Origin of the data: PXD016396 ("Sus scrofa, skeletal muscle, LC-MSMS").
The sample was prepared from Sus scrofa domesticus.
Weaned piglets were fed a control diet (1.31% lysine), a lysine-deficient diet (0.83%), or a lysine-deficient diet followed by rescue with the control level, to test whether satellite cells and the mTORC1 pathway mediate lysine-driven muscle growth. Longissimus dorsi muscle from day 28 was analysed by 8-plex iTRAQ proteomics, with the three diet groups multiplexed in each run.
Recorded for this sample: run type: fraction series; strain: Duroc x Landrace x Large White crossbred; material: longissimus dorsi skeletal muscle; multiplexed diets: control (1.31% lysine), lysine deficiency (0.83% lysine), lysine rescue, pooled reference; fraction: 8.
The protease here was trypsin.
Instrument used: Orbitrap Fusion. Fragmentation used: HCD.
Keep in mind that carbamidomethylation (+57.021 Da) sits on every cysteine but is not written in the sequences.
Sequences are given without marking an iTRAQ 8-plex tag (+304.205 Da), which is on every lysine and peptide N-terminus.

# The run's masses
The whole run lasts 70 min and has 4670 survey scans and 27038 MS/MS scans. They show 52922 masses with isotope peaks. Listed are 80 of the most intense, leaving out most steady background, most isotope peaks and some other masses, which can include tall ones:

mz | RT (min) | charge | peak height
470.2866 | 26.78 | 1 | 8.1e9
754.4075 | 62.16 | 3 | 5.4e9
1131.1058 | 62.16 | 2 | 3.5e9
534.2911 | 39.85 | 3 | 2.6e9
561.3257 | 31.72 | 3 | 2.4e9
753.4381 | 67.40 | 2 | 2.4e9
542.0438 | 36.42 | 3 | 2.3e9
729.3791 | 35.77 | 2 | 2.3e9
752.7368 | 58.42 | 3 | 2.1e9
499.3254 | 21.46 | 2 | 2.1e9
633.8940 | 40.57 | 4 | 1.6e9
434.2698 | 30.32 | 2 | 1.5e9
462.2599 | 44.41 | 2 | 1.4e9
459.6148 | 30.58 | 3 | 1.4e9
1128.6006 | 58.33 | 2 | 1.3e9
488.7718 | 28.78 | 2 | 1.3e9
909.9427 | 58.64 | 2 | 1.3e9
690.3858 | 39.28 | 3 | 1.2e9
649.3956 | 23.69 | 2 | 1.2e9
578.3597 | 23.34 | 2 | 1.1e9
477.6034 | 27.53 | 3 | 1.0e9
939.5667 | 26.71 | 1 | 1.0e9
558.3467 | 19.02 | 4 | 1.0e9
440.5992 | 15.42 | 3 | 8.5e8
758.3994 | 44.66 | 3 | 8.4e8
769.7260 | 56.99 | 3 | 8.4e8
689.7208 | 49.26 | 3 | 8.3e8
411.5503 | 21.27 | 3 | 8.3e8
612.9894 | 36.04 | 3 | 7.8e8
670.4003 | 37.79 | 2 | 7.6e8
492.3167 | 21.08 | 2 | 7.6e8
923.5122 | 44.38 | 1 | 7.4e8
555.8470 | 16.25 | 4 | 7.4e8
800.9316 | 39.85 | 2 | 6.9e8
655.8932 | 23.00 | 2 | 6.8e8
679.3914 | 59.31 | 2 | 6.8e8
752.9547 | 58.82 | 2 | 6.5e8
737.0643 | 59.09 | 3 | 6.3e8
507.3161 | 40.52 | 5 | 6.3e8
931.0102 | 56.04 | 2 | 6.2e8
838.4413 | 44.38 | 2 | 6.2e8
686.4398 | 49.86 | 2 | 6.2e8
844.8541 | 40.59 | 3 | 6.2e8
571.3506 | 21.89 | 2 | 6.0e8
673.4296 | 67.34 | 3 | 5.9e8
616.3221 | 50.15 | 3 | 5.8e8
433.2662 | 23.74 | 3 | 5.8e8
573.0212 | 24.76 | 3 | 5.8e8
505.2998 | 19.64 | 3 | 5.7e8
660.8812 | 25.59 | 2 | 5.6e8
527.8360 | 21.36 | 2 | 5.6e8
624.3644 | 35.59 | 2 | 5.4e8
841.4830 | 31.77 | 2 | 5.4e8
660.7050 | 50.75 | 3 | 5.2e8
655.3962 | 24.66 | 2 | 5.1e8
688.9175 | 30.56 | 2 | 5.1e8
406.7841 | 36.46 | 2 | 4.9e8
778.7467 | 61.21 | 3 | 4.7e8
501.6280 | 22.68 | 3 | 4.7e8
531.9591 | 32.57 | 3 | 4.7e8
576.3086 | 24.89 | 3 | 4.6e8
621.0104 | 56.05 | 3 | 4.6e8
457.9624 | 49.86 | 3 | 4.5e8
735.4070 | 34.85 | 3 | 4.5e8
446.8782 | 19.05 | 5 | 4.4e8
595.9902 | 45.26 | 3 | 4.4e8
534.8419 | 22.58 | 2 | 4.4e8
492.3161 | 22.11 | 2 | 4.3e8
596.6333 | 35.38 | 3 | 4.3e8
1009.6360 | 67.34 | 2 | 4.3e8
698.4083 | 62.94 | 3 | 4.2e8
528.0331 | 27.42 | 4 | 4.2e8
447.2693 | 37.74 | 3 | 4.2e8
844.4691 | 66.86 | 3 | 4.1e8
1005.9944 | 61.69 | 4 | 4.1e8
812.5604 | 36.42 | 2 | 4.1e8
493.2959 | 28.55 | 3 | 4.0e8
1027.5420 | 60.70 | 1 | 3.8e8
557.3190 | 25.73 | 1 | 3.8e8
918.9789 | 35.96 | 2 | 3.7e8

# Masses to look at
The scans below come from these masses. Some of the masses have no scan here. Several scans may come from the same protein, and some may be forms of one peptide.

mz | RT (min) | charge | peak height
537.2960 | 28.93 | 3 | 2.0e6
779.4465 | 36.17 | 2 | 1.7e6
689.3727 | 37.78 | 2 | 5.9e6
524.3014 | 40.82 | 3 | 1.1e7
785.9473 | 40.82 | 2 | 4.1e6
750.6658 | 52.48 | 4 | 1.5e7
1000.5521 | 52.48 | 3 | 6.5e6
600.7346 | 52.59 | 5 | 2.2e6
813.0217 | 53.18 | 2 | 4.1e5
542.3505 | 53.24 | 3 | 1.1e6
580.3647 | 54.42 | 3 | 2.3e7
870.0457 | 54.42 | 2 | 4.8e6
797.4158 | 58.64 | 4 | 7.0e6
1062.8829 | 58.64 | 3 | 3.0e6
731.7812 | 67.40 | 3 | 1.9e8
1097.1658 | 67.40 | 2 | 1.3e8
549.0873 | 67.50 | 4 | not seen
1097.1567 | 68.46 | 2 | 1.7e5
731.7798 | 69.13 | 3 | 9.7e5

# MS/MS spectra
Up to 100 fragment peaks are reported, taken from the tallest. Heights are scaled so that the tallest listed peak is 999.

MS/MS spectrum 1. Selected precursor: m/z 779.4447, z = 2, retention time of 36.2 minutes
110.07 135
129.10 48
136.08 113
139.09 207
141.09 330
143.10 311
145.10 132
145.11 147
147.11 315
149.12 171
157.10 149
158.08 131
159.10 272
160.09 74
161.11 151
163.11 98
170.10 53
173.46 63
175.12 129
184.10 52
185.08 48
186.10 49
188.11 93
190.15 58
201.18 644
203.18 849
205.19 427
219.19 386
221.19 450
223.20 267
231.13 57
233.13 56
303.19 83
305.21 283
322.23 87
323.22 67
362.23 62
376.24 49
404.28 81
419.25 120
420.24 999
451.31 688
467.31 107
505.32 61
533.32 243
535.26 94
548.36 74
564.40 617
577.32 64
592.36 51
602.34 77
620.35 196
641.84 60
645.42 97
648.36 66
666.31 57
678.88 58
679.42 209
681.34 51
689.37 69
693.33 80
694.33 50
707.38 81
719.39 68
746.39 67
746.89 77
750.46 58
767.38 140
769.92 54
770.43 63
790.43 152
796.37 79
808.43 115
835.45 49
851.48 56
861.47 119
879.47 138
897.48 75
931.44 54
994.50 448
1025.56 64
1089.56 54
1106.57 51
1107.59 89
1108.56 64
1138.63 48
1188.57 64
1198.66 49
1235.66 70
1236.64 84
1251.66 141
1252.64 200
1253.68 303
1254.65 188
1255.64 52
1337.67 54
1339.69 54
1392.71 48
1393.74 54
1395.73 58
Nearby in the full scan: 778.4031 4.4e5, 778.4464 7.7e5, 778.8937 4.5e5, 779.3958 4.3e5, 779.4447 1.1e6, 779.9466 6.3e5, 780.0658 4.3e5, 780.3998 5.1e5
Best candidate: DLSSTAN[Deamidated]LK, high
Peak assignments: 420.24 -> b1+; 451.31 -> y1+; 505.32 -> a2+; 533.32 -> b2+; 564.40 -> y2+; 592.36 -> a3+; 602.34 -> b3-H2O+; 620.35 -> b3+; 679.42 -> y3+; 689.37 -> b4-H2O+; 707.38 -> b4+; 750.46 -> y4+; 770.43 -> parent-H2O++; 790.43 -> b5-H2O+; 808.43 -> b5+; 851.48 -> a6+; 861.47 -> b6-H2O+; 879.47 -> b6+; 994.50 -> b7+; 1025.56 -> y7+; 1089.56 -> b8-H2O+; 1107.59 -> b8+

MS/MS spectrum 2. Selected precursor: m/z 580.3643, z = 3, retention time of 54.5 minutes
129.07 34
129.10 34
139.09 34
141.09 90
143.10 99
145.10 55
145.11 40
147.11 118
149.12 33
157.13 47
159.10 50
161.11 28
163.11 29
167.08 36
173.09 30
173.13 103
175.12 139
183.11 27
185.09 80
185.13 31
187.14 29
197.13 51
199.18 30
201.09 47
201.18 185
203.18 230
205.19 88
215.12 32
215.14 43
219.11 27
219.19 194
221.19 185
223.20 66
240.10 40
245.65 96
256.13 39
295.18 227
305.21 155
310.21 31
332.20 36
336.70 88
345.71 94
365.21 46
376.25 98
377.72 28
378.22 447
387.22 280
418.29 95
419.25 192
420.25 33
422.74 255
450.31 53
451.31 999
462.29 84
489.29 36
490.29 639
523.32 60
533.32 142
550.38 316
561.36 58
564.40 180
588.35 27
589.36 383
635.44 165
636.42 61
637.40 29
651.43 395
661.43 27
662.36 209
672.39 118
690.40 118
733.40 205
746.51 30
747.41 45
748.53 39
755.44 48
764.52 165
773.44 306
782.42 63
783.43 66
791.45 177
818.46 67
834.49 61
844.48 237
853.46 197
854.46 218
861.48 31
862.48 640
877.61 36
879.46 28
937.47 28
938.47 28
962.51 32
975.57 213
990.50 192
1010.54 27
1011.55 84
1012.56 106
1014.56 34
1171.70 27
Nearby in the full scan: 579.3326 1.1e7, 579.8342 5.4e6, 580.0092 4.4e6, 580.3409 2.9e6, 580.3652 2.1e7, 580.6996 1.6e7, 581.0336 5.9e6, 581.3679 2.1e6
Best candidate: NAVTTAILTVK, high
Peak assignments: 387.22 -> internal TTAI; 419.25 -> b1+; 451.31 -> y1+; 462.29 -> a2+; 490.29 -> b2+; 550.38 -> y2+; 561.36 -> a3+; 589.36 -> b3+; 651.43 -> y3+; 672.39 -> b4-H2O+; 690.40 -> b4+; 746.51 -> y4-H2O+; 764.52 -> y4+; 773.44 -> b5-H2O+; 791.45 -> b5+; 834.49 -> a6+; 844.48 -> b6-H2O+; 862.48 -> b6+; 877.61 -> y5+; 975.57 -> b7+; 1171.70 -> b9-H2O+

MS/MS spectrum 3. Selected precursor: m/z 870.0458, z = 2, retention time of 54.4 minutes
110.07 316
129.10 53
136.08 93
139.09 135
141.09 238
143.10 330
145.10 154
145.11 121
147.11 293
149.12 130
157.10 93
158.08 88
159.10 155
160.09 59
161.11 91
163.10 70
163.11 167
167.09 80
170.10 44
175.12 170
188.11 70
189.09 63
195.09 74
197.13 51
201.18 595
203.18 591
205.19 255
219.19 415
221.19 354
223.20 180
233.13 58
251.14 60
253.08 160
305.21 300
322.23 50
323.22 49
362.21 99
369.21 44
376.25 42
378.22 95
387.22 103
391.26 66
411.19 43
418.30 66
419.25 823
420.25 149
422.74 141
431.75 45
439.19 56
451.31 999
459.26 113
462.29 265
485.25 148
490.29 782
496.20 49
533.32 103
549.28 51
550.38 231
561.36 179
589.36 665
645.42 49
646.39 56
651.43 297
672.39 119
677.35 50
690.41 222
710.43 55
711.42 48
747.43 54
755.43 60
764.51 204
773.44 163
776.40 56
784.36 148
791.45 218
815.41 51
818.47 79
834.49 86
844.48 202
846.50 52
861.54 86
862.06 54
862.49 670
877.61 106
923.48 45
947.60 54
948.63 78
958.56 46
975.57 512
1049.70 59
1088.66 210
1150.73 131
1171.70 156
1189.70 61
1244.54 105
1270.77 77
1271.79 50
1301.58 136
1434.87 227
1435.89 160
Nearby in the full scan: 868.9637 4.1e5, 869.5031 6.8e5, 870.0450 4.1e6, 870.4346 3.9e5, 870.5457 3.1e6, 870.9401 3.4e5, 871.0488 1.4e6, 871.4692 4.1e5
The same neutral mass as scan 2, at another charge and at about the same time. Recurring here: scan 2's b5+, b6+, b7+, y1+, y2+, y3+, y4+ and y5+.
Best candidate: NAVTTAILTVK, high
Peak assignments: 387.22 -> internal TTAI; 391.26 -> a1+; 419.25 -> b1+; 451.31 -> y1+; 462.29 -> a2+; 490.29 -> b2+; 550.38 -> y2+; 561.36 -> a3+; 589.36 -> b3+; 651.43 -> y3+; 672.39 -> b4-H2O+; 690.41 -> b4+; 764.51 -> y4+; 773.44 -> b5-H2O+; 791.45 -> b5+; 834.49 -> a6+; 844.48 -> b6-H2O+; 862.49 -> b6+; 877.61 -> y5+; 948.63 -> y6+; 975.57 -> b7+; 1088.66 -> b8+; 1150.73 -> y8+; 1171.70 -> b9-H2O+; 1189.70 -> b9+; 1270.77 -> b10-H2O+

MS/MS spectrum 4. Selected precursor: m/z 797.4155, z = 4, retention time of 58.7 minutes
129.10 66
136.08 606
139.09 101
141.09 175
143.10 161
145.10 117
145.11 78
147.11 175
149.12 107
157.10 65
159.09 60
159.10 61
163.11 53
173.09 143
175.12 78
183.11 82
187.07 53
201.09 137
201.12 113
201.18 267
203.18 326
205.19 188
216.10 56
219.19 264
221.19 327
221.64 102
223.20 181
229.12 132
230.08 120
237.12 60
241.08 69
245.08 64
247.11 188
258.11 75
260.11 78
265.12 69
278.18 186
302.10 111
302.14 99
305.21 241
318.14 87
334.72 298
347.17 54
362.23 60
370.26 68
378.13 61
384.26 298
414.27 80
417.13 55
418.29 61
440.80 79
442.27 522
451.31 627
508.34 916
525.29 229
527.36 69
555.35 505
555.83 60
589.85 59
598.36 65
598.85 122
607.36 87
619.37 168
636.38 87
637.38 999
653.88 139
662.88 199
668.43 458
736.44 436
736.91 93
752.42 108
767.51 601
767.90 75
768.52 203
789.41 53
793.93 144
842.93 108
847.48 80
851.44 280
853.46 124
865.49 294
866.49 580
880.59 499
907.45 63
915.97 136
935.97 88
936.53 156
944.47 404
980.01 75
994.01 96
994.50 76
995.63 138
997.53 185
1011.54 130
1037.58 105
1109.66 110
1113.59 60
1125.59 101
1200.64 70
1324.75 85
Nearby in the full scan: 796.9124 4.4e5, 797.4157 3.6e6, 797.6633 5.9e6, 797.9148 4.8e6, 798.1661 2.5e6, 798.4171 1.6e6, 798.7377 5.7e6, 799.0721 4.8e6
Best candidate: HILVIN[Deamidated]NSQFDDEGVYTAEVEGK, medium or HILVINN[Deamidated]SQFDDEGVYTAEVEGK, very low
Peak assignments for the leading candidate: 129.10 -> internal GV-CO; 136.08 -> imm(Y); 157.10 -> internal GV; 173.09 -> internal TA; 187.07 -> internal EG; 201.09 -> internal AE; 201.12 -> internal IN[Deamidated]-CO; 216.10 -> internal SQ; 221.64 -> b1++; 229.12 -> internal IN[Deamidated]; 237.12 -> internal YT-CO; 245.08 -> internal DE; 247.11 -> internal YT-H2O; 265.12 -> internal YT; 278.18 -> b2++; 302.10 -> internal DEG; 302.14 -> internal TAE; 334.72 -> b3++; 378.13 -> internal FDD; 384.26 -> b4++; 414.27 -> a1+; 417.13 -> internal DDEG; 440.80 -> b5++; 442.27 -> b1+; 451.31 -> y1+; 508.34 -> y2+; 527.36 -> a2+; 555.35 -> b2+; 589.85 -> b8-H2O++; 598.85 -> b8++; 619.37 -> y3-H2O+; 637.38 -> y3+; 653.88 -> b9-H2O++; 662.88 -> b9++; 668.43 -> b3+; 736.44 -> y4+; 767.51 -> b4+; 793.93 -> b11++; 842.93 -> b12-NH3++; 847.48 -> y5-H2O+; 851.44 -> b12++; 865.49 -> y5+; 880.59 -> b5+; 907.45 -> b13-NH3++; 915.97 -> b13++; 935.97 -> b14-NH3++; 936.53 -> y6+; 944.47 -> b14++; 994.01 -> b15++; 995.63 -> b6+; 1037.58 -> y7+; 1109.66 -> b7+; 1200.64 -> y8+; 1324.75 -> b9+

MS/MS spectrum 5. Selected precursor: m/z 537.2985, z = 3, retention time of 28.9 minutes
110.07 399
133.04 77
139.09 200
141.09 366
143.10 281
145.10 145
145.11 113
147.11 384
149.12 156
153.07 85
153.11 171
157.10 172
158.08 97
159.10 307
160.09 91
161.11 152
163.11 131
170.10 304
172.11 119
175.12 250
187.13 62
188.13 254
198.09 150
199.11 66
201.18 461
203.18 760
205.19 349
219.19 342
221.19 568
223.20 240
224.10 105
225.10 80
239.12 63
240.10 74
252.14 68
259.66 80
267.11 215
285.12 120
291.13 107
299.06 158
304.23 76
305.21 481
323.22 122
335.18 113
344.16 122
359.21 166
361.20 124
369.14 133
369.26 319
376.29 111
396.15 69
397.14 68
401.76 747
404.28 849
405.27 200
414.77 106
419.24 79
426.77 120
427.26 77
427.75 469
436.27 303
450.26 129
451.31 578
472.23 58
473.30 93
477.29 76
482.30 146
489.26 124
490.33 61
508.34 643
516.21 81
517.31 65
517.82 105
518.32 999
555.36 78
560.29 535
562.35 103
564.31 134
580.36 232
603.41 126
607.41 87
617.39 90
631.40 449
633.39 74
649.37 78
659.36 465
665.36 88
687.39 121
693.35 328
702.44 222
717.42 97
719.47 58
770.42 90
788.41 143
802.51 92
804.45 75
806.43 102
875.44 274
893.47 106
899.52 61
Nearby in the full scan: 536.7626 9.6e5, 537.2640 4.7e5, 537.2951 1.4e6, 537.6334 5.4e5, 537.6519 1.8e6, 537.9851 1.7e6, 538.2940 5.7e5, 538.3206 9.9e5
Best candidate: VCELSHEK, high
Peak assignments: 110.07 -> imm(H); 133.04 -> imm(C(cam)); 359.21 -> y3++; 376.29 -> a1+; 404.28 -> b1+; 450.26 -> y5-H2O++; 451.31 -> y1+; 562.35 -> y2-H2O+; 564.31 -> b2+; 580.36 -> y2+; 665.36 -> a3+; 693.35 -> b3+; 717.42 -> y3+; 804.45 -> y4+; 806.43 -> b4+; 875.44 -> b5-H2O+; 893.47 -> b5+; 899.52 -> y5-H2O+

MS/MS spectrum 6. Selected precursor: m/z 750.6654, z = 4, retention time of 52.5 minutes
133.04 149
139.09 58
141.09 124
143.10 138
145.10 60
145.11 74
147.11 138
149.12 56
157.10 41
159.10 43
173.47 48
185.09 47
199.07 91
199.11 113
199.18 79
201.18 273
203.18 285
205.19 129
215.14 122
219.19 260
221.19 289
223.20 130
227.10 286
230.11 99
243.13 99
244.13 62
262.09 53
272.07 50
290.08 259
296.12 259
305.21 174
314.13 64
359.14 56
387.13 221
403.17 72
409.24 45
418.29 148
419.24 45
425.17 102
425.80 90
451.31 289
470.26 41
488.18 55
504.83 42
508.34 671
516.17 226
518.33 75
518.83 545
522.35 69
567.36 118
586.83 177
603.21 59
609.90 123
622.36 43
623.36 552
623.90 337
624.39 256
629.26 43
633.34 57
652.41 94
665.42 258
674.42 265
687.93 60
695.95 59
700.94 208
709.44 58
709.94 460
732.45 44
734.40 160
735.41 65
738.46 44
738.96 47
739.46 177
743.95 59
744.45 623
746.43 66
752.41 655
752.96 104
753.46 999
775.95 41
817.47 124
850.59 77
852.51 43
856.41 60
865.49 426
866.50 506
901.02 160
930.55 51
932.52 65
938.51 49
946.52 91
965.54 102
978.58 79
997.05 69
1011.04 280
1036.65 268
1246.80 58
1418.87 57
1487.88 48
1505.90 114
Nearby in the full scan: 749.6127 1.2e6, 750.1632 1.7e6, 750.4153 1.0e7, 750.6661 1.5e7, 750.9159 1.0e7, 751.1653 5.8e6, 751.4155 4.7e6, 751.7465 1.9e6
Best candidate: LKGEPLTASPECEIIEDGK picked at isotope +1, high
Peak assignments: 133.04 -> imm(C(cam)); 157.10 -> internal SP-CO; 185.09 -> internal SP; 199.11 -> internal EP-CO; 215.14 -> internal LT; 227.10 -> internal EP; 243.13 -> internal EI; 262.09 -> internal EC-CO; 272.07 -> internal EC-H2O; 290.08 -> internal EC; 296.12 -> internal SPE-H2O; 314.13 -> internal SPE; 387.13 -> internal PEC; 418.29 -> b1+; 425.80 -> b2++; 451.31 -> y1+; 508.34 -> y2+; 516.17 -> internal PECE; 518.83 -> b4++; 567.36 -> b5++; 623.36 -> y3+; 623.90 -> b6++; 629.26 -> internal PECEI; 665.42 -> b7-H2O++; 674.42 -> b7++; 700.94 -> b8-H2O++; 709.94 -> b8++; 734.40 -> y4-H2O+; 744.45 -> b9-H2O++; 752.41 -> y4+; 753.46 -> b9++; 850.59 -> b2+; 865.49 -> y5+; 866.50 -> b11++; 946.52 -> b12++; 978.58 -> y6+; 1011.04 -> b13++; 1036.65 -> b4+; 1246.80 -> b6+; 1418.87 -> b8+; 1487.88 -> b9-H2O+; 1505.90 -> b9+

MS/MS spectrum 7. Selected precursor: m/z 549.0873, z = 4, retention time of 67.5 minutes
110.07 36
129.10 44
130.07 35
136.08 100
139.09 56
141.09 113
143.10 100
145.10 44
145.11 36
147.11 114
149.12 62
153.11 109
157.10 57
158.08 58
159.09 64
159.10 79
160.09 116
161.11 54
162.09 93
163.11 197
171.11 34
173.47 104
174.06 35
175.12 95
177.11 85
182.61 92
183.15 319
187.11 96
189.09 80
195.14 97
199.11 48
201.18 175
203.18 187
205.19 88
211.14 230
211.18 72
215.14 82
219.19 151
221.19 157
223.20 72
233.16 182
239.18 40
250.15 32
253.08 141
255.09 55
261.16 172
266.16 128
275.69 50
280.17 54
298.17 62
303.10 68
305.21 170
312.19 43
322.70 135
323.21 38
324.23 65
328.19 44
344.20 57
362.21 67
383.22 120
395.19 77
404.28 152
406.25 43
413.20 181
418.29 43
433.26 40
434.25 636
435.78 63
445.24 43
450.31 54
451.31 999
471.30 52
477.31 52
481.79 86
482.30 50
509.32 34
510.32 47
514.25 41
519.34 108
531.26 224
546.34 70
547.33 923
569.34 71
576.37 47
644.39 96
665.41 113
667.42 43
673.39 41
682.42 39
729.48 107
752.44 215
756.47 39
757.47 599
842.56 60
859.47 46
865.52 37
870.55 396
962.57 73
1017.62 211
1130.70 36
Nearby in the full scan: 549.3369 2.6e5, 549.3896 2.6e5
Best candidate: ELPLIFITPLSDVK, high
Peak assignments: 275.69 -> y2++; 280.17 -> internal PLS-H2O; 298.17 -> internal PLS; 312.19 -> internal ITP; 324.23 -> internal LPL; 362.21 -> internal FIT; 406.25 -> a1+; 434.25 -> b1+; 451.31 -> y1+; 481.79 -> y6++; 519.34 -> a2+; 547.33 -> b2+; 644.39 -> b3+; 665.41 -> y3+; 752.44 -> y4+; 757.47 -> b4+; 842.56 -> a5+; 865.52 -> y5+; 870.55 -> b5+; 962.57 -> y6+; 1017.62 -> b6+; 1130.70 -> b7+

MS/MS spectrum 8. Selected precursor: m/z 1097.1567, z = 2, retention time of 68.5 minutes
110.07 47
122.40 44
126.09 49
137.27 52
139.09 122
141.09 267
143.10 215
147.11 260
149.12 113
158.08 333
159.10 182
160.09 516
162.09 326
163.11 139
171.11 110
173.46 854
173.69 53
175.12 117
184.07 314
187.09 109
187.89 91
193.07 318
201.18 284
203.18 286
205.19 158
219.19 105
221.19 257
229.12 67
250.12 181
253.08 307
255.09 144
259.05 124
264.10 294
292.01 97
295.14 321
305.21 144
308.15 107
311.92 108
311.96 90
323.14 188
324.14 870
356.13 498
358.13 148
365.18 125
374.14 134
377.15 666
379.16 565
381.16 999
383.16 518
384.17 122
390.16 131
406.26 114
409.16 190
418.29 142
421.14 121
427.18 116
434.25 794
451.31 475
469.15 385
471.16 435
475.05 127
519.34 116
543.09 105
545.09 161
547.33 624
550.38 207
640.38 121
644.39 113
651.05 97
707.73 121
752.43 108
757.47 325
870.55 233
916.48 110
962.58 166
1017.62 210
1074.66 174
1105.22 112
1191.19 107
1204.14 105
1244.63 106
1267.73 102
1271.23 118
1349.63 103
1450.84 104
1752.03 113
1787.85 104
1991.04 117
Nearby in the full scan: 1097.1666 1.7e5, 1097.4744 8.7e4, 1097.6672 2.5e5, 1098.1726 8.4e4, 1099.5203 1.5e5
Same neutral mass as scan 7, at another charge. Shared peaks include scan 7's b2+, b3+, b4+, b5+, b6+, y1+, y4+ and y6+.
Best candidate: ELPLIFITPLSDVK, fairly high
Peak assignments: 305.21 -> whole tag; 406.26 -> a1+; 434.25 -> b1+; 451.31 -> y1+; 519.34 -> a2+; 547.33 -> b2+; 550.38 -> y2+; 644.39 -> b3+; 752.43 -> y4+; 757.47 -> b4+; 870.55 -> b5+; 962.58 -> y6+; 1017.62 -> b6+

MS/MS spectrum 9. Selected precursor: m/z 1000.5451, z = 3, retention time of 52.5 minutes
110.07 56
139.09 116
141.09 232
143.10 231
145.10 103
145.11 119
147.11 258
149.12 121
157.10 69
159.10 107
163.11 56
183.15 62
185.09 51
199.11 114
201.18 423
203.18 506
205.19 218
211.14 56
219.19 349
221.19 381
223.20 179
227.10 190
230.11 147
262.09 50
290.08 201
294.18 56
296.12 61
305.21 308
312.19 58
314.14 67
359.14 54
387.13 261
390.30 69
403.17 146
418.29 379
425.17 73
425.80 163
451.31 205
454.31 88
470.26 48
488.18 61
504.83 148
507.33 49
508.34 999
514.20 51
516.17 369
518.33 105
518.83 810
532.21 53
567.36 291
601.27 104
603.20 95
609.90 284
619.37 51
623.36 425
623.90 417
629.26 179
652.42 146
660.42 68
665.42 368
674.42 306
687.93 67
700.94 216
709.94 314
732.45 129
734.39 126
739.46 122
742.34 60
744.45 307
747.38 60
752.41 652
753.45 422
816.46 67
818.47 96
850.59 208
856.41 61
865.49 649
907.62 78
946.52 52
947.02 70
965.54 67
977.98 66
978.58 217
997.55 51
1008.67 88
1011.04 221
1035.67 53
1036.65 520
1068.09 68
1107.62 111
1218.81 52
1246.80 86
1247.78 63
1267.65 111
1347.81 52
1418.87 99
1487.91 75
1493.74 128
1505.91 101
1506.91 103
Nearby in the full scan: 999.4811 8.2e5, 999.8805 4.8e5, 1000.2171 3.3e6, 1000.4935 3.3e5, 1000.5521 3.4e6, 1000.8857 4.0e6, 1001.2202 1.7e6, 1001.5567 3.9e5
Best candidate: LKGEPLTASPECEIIEDGK picked at isotope +1, high
Peak assignments: 157.10 -> internal SP-CO; 183.15 -> internal PL-CO; 185.09 -> internal SP; 199.11 -> internal EP-CO; 211.14 -> internal PL; 227.10 -> internal EP; 262.09 -> internal EC-CO; 290.08 -> internal EC; 296.12 -> internal SPE-H2O; 314.14 -> internal SPE; 387.13 -> internal PEC; 390.30 -> a1+; 418.29 -> b1+; 425.80 -> b2++; 451.31 -> y1+; 454.31 -> b3++; 508.34 -> y2+; 516.17 -> internal PECE; 518.83 -> b4++; 567.36 -> b5++; 623.36 -> y3+; 623.90 -> b6++; 629.26 -> internal PECEI; 665.42 -> b7-H2O++; 674.42 -> b7++; 700.94 -> b8-H2O++; 709.94 -> b8++; 734.39 -> y4-H2O+; 742.34 -> internal PECEII; 744.45 -> b9-H2O++; 747.38 -> y10++; 752.41 -> y4+; 753.45 -> b9++; 850.59 -> b2+; 865.49 -> y5+; 907.62 -> b3+; 946.52 -> b12++; 947.02 -> b12++ isotope; 978.58 -> y6+; 1008.67 -> a4+; 1011.04 -> b13++; 1036.65 -> b4+; 1107.62 -> y7+; 1246.80 -> b6+; 1267.65 -> y8+; 1418.87 -> b8+; 1487.91 -> b9-H2O+; 1493.74 -> y10+; 1505.91 -> b9+; 1506.91 -> b9+ isotope

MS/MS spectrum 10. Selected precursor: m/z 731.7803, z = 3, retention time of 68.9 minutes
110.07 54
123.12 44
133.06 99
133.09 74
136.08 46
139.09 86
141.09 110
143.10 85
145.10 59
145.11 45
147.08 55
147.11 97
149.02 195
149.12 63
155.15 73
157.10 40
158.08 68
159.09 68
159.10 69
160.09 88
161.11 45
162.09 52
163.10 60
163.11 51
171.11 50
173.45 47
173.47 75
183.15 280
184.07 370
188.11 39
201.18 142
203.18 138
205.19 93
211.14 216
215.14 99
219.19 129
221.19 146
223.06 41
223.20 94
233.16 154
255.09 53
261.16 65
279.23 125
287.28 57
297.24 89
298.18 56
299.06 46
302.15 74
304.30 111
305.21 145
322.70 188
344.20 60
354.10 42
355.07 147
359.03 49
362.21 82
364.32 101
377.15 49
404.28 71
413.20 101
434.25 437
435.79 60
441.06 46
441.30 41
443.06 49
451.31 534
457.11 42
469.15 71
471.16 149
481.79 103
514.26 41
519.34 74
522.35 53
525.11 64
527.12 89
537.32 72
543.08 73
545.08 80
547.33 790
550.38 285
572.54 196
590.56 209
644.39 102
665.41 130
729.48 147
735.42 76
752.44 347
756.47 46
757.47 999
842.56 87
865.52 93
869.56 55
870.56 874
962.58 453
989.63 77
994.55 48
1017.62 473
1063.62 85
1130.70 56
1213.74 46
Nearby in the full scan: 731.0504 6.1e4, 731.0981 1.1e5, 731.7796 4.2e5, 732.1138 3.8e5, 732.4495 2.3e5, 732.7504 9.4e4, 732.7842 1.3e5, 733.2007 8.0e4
The same neutral mass as scan 7, at another charge. Recurring here: scan 7's b6+, b7+, y1+, y3+, y4+, y5+, y6+ and y6++.
Best candidate: ELPLIFITPLSDVK, high
Peak assignments: 183.15 -> internal LP-CO; 211.14 -> internal LP; 215.14 -> internal IT; 233.16 -> internal IF-CO; 261.16 -> internal IF; 434.25 -> b1+; 451.31 -> y1+; 481.79 -> y6++; 519.34 -> a2+; 547.33 -> b2+; 550.38 -> y2+; 644.39 -> b3+; 665.41 -> y3+; 729.48 -> a4+; 735.42 -> y4-NH3+; 752.44 -> y4+; 757.47 -> b4+; 842.56 -> a5+; 865.52 -> y5+; 870.56 -> b5+; 962.58 -> y6+; 989.63 -> a6+; 1017.62 -> b6+; 1063.62 -> y7+; 1130.70 -> b7+; 1213.74 -> b8-H2O+

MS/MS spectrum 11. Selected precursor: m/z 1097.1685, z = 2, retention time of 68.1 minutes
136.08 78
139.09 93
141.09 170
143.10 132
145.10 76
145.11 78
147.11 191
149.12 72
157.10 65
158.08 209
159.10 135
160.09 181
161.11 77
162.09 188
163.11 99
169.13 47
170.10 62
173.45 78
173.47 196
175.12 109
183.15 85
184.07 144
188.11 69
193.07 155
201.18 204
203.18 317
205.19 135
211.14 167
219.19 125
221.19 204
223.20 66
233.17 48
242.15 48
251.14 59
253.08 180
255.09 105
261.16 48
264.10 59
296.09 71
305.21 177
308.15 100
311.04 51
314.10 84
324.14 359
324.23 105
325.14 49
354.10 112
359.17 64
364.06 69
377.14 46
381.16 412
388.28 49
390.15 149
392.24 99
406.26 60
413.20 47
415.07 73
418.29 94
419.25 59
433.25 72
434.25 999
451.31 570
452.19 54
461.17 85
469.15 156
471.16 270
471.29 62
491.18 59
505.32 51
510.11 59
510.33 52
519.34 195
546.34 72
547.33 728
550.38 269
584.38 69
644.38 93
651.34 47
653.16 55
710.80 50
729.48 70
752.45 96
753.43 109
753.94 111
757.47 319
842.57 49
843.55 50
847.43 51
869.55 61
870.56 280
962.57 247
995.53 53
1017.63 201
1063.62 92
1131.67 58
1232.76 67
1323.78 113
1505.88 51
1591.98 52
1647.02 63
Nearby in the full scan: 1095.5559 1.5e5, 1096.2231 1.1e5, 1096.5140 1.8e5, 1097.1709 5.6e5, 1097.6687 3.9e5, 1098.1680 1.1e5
The same neutral mass as scan 7, in a different charge state. Shared peaks include scan 7's b2+, b3+, b4+, b5+, b6+, y1+, y4+ and y6+.
Best candidate: ELPLIFITPLSDVK, high
Peak assignments: 324.23 -> internal LPL; 406.26 -> a1+; 413.20 -> internal PLSD; 434.25 -> b1+; 451.31 -> y1+; 471.29 -> internal PLIF; 519.34 -> a2+; 547.33 -> b2+; 550.38 -> y2+; 584.38 -> internal PLIFI; 644.38 -> b3+; 729.48 -> a4+; 752.45 -> y4+; 757.47 -> b4+; 870.56 -> b5+; 962.57 -> y6+; 1017.63 -> b6+; 1063.62 -> y7+; 1323.78 -> y9+; 1647.02 -> y12+

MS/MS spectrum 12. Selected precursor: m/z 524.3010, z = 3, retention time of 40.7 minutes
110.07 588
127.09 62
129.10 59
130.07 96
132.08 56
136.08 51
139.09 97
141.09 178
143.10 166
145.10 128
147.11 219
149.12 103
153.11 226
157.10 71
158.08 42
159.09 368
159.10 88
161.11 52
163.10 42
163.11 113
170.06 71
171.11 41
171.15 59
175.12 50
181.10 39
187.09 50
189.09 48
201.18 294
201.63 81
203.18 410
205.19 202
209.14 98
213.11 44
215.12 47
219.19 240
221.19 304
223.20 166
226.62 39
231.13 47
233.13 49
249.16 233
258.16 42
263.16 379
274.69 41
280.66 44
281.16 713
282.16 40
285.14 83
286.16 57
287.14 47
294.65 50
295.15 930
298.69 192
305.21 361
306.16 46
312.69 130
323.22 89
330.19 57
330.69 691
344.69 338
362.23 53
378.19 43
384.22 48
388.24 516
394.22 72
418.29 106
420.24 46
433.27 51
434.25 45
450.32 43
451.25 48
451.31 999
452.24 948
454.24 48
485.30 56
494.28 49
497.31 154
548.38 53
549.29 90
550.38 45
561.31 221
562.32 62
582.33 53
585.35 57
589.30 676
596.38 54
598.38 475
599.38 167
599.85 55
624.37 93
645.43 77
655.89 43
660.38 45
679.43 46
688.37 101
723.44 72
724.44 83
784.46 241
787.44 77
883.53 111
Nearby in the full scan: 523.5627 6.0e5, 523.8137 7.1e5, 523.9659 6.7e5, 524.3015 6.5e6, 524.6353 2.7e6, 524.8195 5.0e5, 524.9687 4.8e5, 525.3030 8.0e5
Best candidate: M[Oxidation]HVVWFK, high
Peak assignments: 110.07 -> imm(H); 159.09 -> imm(W); 295.15 -> b2++; 344.69 -> b3++; 384.22 -> y3-NH3++; 394.22 -> b4++; 451.31 -> y1+; 452.24 -> b1+; 561.31 -> a2+; 589.30 -> b2+; 598.38 -> y2+; 624.37 -> b3-CH4SO+; 660.38 -> a3+; 688.37 -> b3+; 723.44 -> b4-CH4SO+; 784.46 -> y3+; 787.44 -> b4+; 883.53 -> y4+

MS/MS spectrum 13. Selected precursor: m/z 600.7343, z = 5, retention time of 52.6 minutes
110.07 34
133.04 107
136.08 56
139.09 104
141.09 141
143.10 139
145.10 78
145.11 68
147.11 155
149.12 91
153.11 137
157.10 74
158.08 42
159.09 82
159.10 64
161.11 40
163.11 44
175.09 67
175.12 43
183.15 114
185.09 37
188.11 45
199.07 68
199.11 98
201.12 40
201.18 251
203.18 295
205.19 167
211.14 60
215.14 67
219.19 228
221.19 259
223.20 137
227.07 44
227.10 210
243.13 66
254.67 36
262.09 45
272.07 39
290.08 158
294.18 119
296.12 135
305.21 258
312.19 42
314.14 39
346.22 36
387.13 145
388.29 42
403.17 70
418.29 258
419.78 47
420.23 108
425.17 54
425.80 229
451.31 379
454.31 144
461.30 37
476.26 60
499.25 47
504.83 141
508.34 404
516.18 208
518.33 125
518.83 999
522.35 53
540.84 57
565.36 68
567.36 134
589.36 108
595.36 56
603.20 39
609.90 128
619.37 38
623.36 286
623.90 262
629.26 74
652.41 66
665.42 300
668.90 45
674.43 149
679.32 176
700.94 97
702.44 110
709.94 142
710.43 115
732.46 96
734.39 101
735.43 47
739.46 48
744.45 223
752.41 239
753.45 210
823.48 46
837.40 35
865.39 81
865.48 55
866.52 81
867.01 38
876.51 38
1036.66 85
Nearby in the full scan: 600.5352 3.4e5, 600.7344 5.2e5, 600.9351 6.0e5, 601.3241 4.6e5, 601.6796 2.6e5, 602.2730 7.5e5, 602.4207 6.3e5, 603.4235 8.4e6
Best candidate: LKGEPLTASPECEIIEDGK picked at isotope +1, high
Peak assignments: 133.04 -> imm(C(cam)); 183.15 -> internal PL-CO; 199.11 -> internal EP-CO; 211.14 -> internal PL; 215.14 -> internal LT; 227.10 -> internal EP; 254.67 -> y2++; 262.09 -> internal EC-CO; 272.07 -> internal EC-H2O; 290.08 -> internal EC; 387.13 -> internal PEC; 418.29 -> b1+; 425.80 -> b2++; 451.31 -> y1+; 454.31 -> b3++; 508.34 -> y2+; 516.18 -> internal PECE; 518.83 -> b4++; 567.36 -> b5++; 623.36 -> y3+; 623.90 -> b6++; 629.26 -> internal PECEI; 665.42 -> b7-H2O++; 674.43 -> b7++; 700.94 -> b8-H2O++; 709.94 -> b8++; 734.39 -> y4-H2O+; 744.45 -> b9-H2O++; 752.41 -> y4+; 753.45 -> b9++; 865.48 -> y5+; 1036.66 -> b4+

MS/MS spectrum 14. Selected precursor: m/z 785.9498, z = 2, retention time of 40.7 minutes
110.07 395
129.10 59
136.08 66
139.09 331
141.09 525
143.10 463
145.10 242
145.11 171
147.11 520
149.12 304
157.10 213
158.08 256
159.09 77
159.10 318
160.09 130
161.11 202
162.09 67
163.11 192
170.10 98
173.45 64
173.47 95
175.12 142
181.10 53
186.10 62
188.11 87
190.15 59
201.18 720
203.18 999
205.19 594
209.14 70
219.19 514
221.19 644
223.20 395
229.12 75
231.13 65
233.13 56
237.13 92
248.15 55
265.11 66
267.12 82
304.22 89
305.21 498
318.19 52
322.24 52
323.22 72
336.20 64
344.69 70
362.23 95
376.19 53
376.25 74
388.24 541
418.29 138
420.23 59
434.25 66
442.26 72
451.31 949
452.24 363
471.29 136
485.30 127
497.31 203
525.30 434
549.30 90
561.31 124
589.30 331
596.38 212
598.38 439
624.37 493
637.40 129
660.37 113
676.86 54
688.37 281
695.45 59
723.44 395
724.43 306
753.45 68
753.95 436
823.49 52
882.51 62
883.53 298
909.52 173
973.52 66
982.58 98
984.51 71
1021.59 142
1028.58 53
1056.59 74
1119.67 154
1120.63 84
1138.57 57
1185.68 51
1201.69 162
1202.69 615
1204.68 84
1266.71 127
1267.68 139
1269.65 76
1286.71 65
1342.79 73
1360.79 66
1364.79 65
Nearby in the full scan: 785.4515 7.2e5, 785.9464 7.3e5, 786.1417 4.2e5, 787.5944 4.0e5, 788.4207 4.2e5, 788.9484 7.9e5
The same neutral mass as scan 12, at another charge and at about the same time. The peaks in common include scan 12's b1+, b2+, b3+, y1+, y2+ and y4+.
Best candidate: M[Oxidation]HVVWFK, fairly high
Peak assignments: 110.07 -> imm(H); 159.09 -> imm(W); 442.26 -> y4++; 451.31 -> y1+; 452.24 -> b1+; 525.30 -> b2-CH4SO+; 561.31 -> a2+; 589.30 -> b2+; 598.38 -> y2+; 624.37 -> b3-CH4SO+; 660.37 -> a3+; 688.37 -> b3+; 723.44 -> b4-CH4SO+; 753.95 -> parent-CH4SO++; 883.53 -> y4+; 909.52 -> b5-CH4SO+; 973.52 -> b5+; 982.58 -> y5+; 1056.59 -> b6-CH4SO+; 1119.67 -> y6+

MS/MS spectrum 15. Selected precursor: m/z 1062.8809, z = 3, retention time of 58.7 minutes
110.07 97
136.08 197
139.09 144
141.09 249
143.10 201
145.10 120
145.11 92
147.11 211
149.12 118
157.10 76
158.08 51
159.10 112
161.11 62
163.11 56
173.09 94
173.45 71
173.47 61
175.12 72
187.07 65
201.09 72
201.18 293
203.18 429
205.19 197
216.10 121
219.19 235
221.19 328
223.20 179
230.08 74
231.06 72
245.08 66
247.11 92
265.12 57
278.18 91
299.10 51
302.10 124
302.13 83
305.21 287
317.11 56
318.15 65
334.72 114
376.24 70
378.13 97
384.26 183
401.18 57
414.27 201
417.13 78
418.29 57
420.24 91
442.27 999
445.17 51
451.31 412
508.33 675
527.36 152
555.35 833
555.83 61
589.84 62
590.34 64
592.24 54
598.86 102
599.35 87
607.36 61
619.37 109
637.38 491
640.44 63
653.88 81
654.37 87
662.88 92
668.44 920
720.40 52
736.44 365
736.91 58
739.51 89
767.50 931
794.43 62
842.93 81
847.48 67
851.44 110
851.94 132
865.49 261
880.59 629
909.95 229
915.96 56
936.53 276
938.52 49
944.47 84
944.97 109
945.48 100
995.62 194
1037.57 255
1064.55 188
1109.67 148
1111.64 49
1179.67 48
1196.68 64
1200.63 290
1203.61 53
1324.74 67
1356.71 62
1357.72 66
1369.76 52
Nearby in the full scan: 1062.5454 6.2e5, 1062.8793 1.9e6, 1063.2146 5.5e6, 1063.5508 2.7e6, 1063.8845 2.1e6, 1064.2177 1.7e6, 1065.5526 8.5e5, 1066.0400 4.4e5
Best candidate: HILVIN[Deamidated]NSQFDDEGVYTAEVEGK, fairly high or HILVINN[Deamidated]SQFDDEGVYTAEVEGK, very low
Peak assignments for the leading candidate: 110.07 -> imm(H); 136.08 -> imm(Y); 157.10 -> internal GV; 173.09 -> internal TA; 187.07 -> internal EG; 201.09 -> internal AE; 216.10 -> internal SQ; 231.06 -> internal DD; 245.08 -> internal DE; 247.11 -> internal YT-H2O; 265.12 -> internal YT; 278.18 -> b2++; 302.10 -> internal DEG; 302.13 -> internal TAE; 317.11 -> internal N[Deamidated]NS; 334.72 -> b3++; 378.13 -> internal FDD; 384.26 -> b4++; 414.27 -> a1+; 442.27 -> b1+; 451.31 -> y1+; 508.33 -> y2+; 527.36 -> a2+; 555.35 -> b2+; 589.84 -> b8-H2O++; 590.34 -> b8-NH3++; 598.86 -> b8++; 619.37 -> y3-H2O+; 637.38 -> y3+; 640.44 -> a3+; 653.88 -> b9-H2O++; 654.37 -> b9-NH3++; 662.88 -> b9++; 668.44 -> b3+; 736.44 -> y4+; 739.51 -> a4+; 767.50 -> b4+; 842.93 -> b12-NH3++; 847.48 -> y5-H2O+; 851.44 -> b12++; 851.94 -> b12++ isotope; 865.49 -> y5+; 880.59 -> b5+; 915.96 -> b13++; 936.53 -> y6+; 944.47 -> b14++; 944.97 -> b14++ isotope; 995.62 -> b6+; 1037.57 -> y7+; 1109.67 -> b7+; 1179.67 -> b8-NH3+; 1196.68 -> b8+; 1200.63 -> y8+; 1324.74 -> b9+; 1356.71 -> y10+; 1357.72 -> y10+ isotope

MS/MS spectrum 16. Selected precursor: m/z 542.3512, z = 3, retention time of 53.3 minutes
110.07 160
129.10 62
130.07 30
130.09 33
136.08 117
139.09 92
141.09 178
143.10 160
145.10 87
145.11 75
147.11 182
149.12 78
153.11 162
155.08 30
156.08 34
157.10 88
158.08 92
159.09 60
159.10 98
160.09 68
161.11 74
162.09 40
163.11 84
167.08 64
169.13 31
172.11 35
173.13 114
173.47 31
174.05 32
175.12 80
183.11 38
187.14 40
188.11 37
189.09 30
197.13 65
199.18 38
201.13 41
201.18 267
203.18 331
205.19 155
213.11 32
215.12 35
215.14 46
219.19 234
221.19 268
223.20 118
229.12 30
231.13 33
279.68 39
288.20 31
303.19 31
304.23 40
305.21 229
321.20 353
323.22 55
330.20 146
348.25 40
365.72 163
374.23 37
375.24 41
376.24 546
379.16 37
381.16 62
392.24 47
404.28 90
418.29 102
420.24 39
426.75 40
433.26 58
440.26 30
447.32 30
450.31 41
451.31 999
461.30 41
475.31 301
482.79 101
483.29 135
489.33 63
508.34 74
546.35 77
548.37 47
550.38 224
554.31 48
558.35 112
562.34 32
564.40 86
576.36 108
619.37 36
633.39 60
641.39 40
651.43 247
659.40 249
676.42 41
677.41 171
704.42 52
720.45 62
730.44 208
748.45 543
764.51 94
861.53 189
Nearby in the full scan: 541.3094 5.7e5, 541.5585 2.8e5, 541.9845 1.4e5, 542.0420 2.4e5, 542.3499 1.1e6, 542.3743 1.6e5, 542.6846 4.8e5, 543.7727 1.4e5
Against scan 2, this peptide measures about 114.04 Da lighter. Recurring here: scan 2's y1+, y2+, y3+ and y4+. Moved by the same mass: that scan's b2+ to 376.24 (b1+ here), b3+ to 475.31 (b2+ here), b4+ to 576.36 (b3+ here), b5+ to 677.41 (b4+ here), b6+ to 748.45 (b5+ here).
Best candidate: AVTTAILTVK, high
Peak assignments: 305.21 -> whole tag; 348.25 -> a1+; 376.24 -> b1+; 447.32 -> a2+; 451.31 -> y1+; 475.31 -> b2+; 548.37 -> a3+; 550.38 -> y2+; 558.35 -> b3-H2O+; 576.36 -> b3+; 651.43 -> y3+; 659.40 -> b4-H2O+; 677.41 -> b4+; 720.45 -> a5+; 730.44 -> b5-H2O+; 748.45 -> b5+; 764.51 -> y4+; 861.53 -> b6+

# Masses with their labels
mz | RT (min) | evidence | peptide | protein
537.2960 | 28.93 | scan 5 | VCELSHEK | Titin (A0A480SN35)
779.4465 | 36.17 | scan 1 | DLSSTAN[Deamidated]LK | Titin (A0A480SN35)
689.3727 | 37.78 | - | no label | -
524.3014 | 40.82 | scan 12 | M[Oxidation]HVVWFK | Titin (A0A480SN35)
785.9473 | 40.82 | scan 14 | M[Oxidation]HVVWFK | Titin (A0A480SN35)
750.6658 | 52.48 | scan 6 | LKGEPLTASPECEIIEDGK picked at isotope +1 | Titin (A0A480SN35)
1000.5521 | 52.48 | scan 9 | LKGEPLTASPECEIIEDGK picked at isotope +1 | Titin (A0A480SN35)
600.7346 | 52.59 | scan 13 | LKGEPLTASPECEIIEDGK picked at isotope +1 | Titin (A0A480SN35)
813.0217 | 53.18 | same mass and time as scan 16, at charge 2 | AVTTAILTVK | Titin (A0A480SN35)
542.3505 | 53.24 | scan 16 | AVTTAILTVK | Titin (A0A480SN35)
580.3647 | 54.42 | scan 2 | NAVTTAILTVK | Titin (A0A480SN35)
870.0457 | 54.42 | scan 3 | NAVTTAILTVK | Titin (A0A480SN35)
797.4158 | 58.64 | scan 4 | HILVIN[Deamidated]NSQFDDEGVYTAEVEGK (site uncertain) | Titin (A0A480SN35)
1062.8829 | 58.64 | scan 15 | HILVIN[Deamidated]NSQFDDEGVYTAEVEGK (site uncertain) | Titin (A0A480SN35)
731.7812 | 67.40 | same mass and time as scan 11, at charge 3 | ELPLIFITPLSDVK | Titin (A0A480SN35)
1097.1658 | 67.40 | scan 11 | ELPLIFITPLSDVK | Titin (A0A480SN35)
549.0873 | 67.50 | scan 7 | ELPLIFITPLSDVK | Titin (A0A480SN35)
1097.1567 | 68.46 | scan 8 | ELPLIFITPLSDVK | Titin (A0A480SN35)
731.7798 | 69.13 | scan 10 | ELPLIFITPLSDVK | Titin (A0A480SN35)

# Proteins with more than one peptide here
- Scans 1, 2, 3, 4, 5, 6, 7, 8, 9, 10, 11, 12, 13, 14, 15 and 16: 8 peptides of Titin (A0A480SN35). These scans cover residues 6247-6257, 6314-6336, 6369-6383, 6424-6432, 6560-6578 and 6612-6625 of its 28113 residues.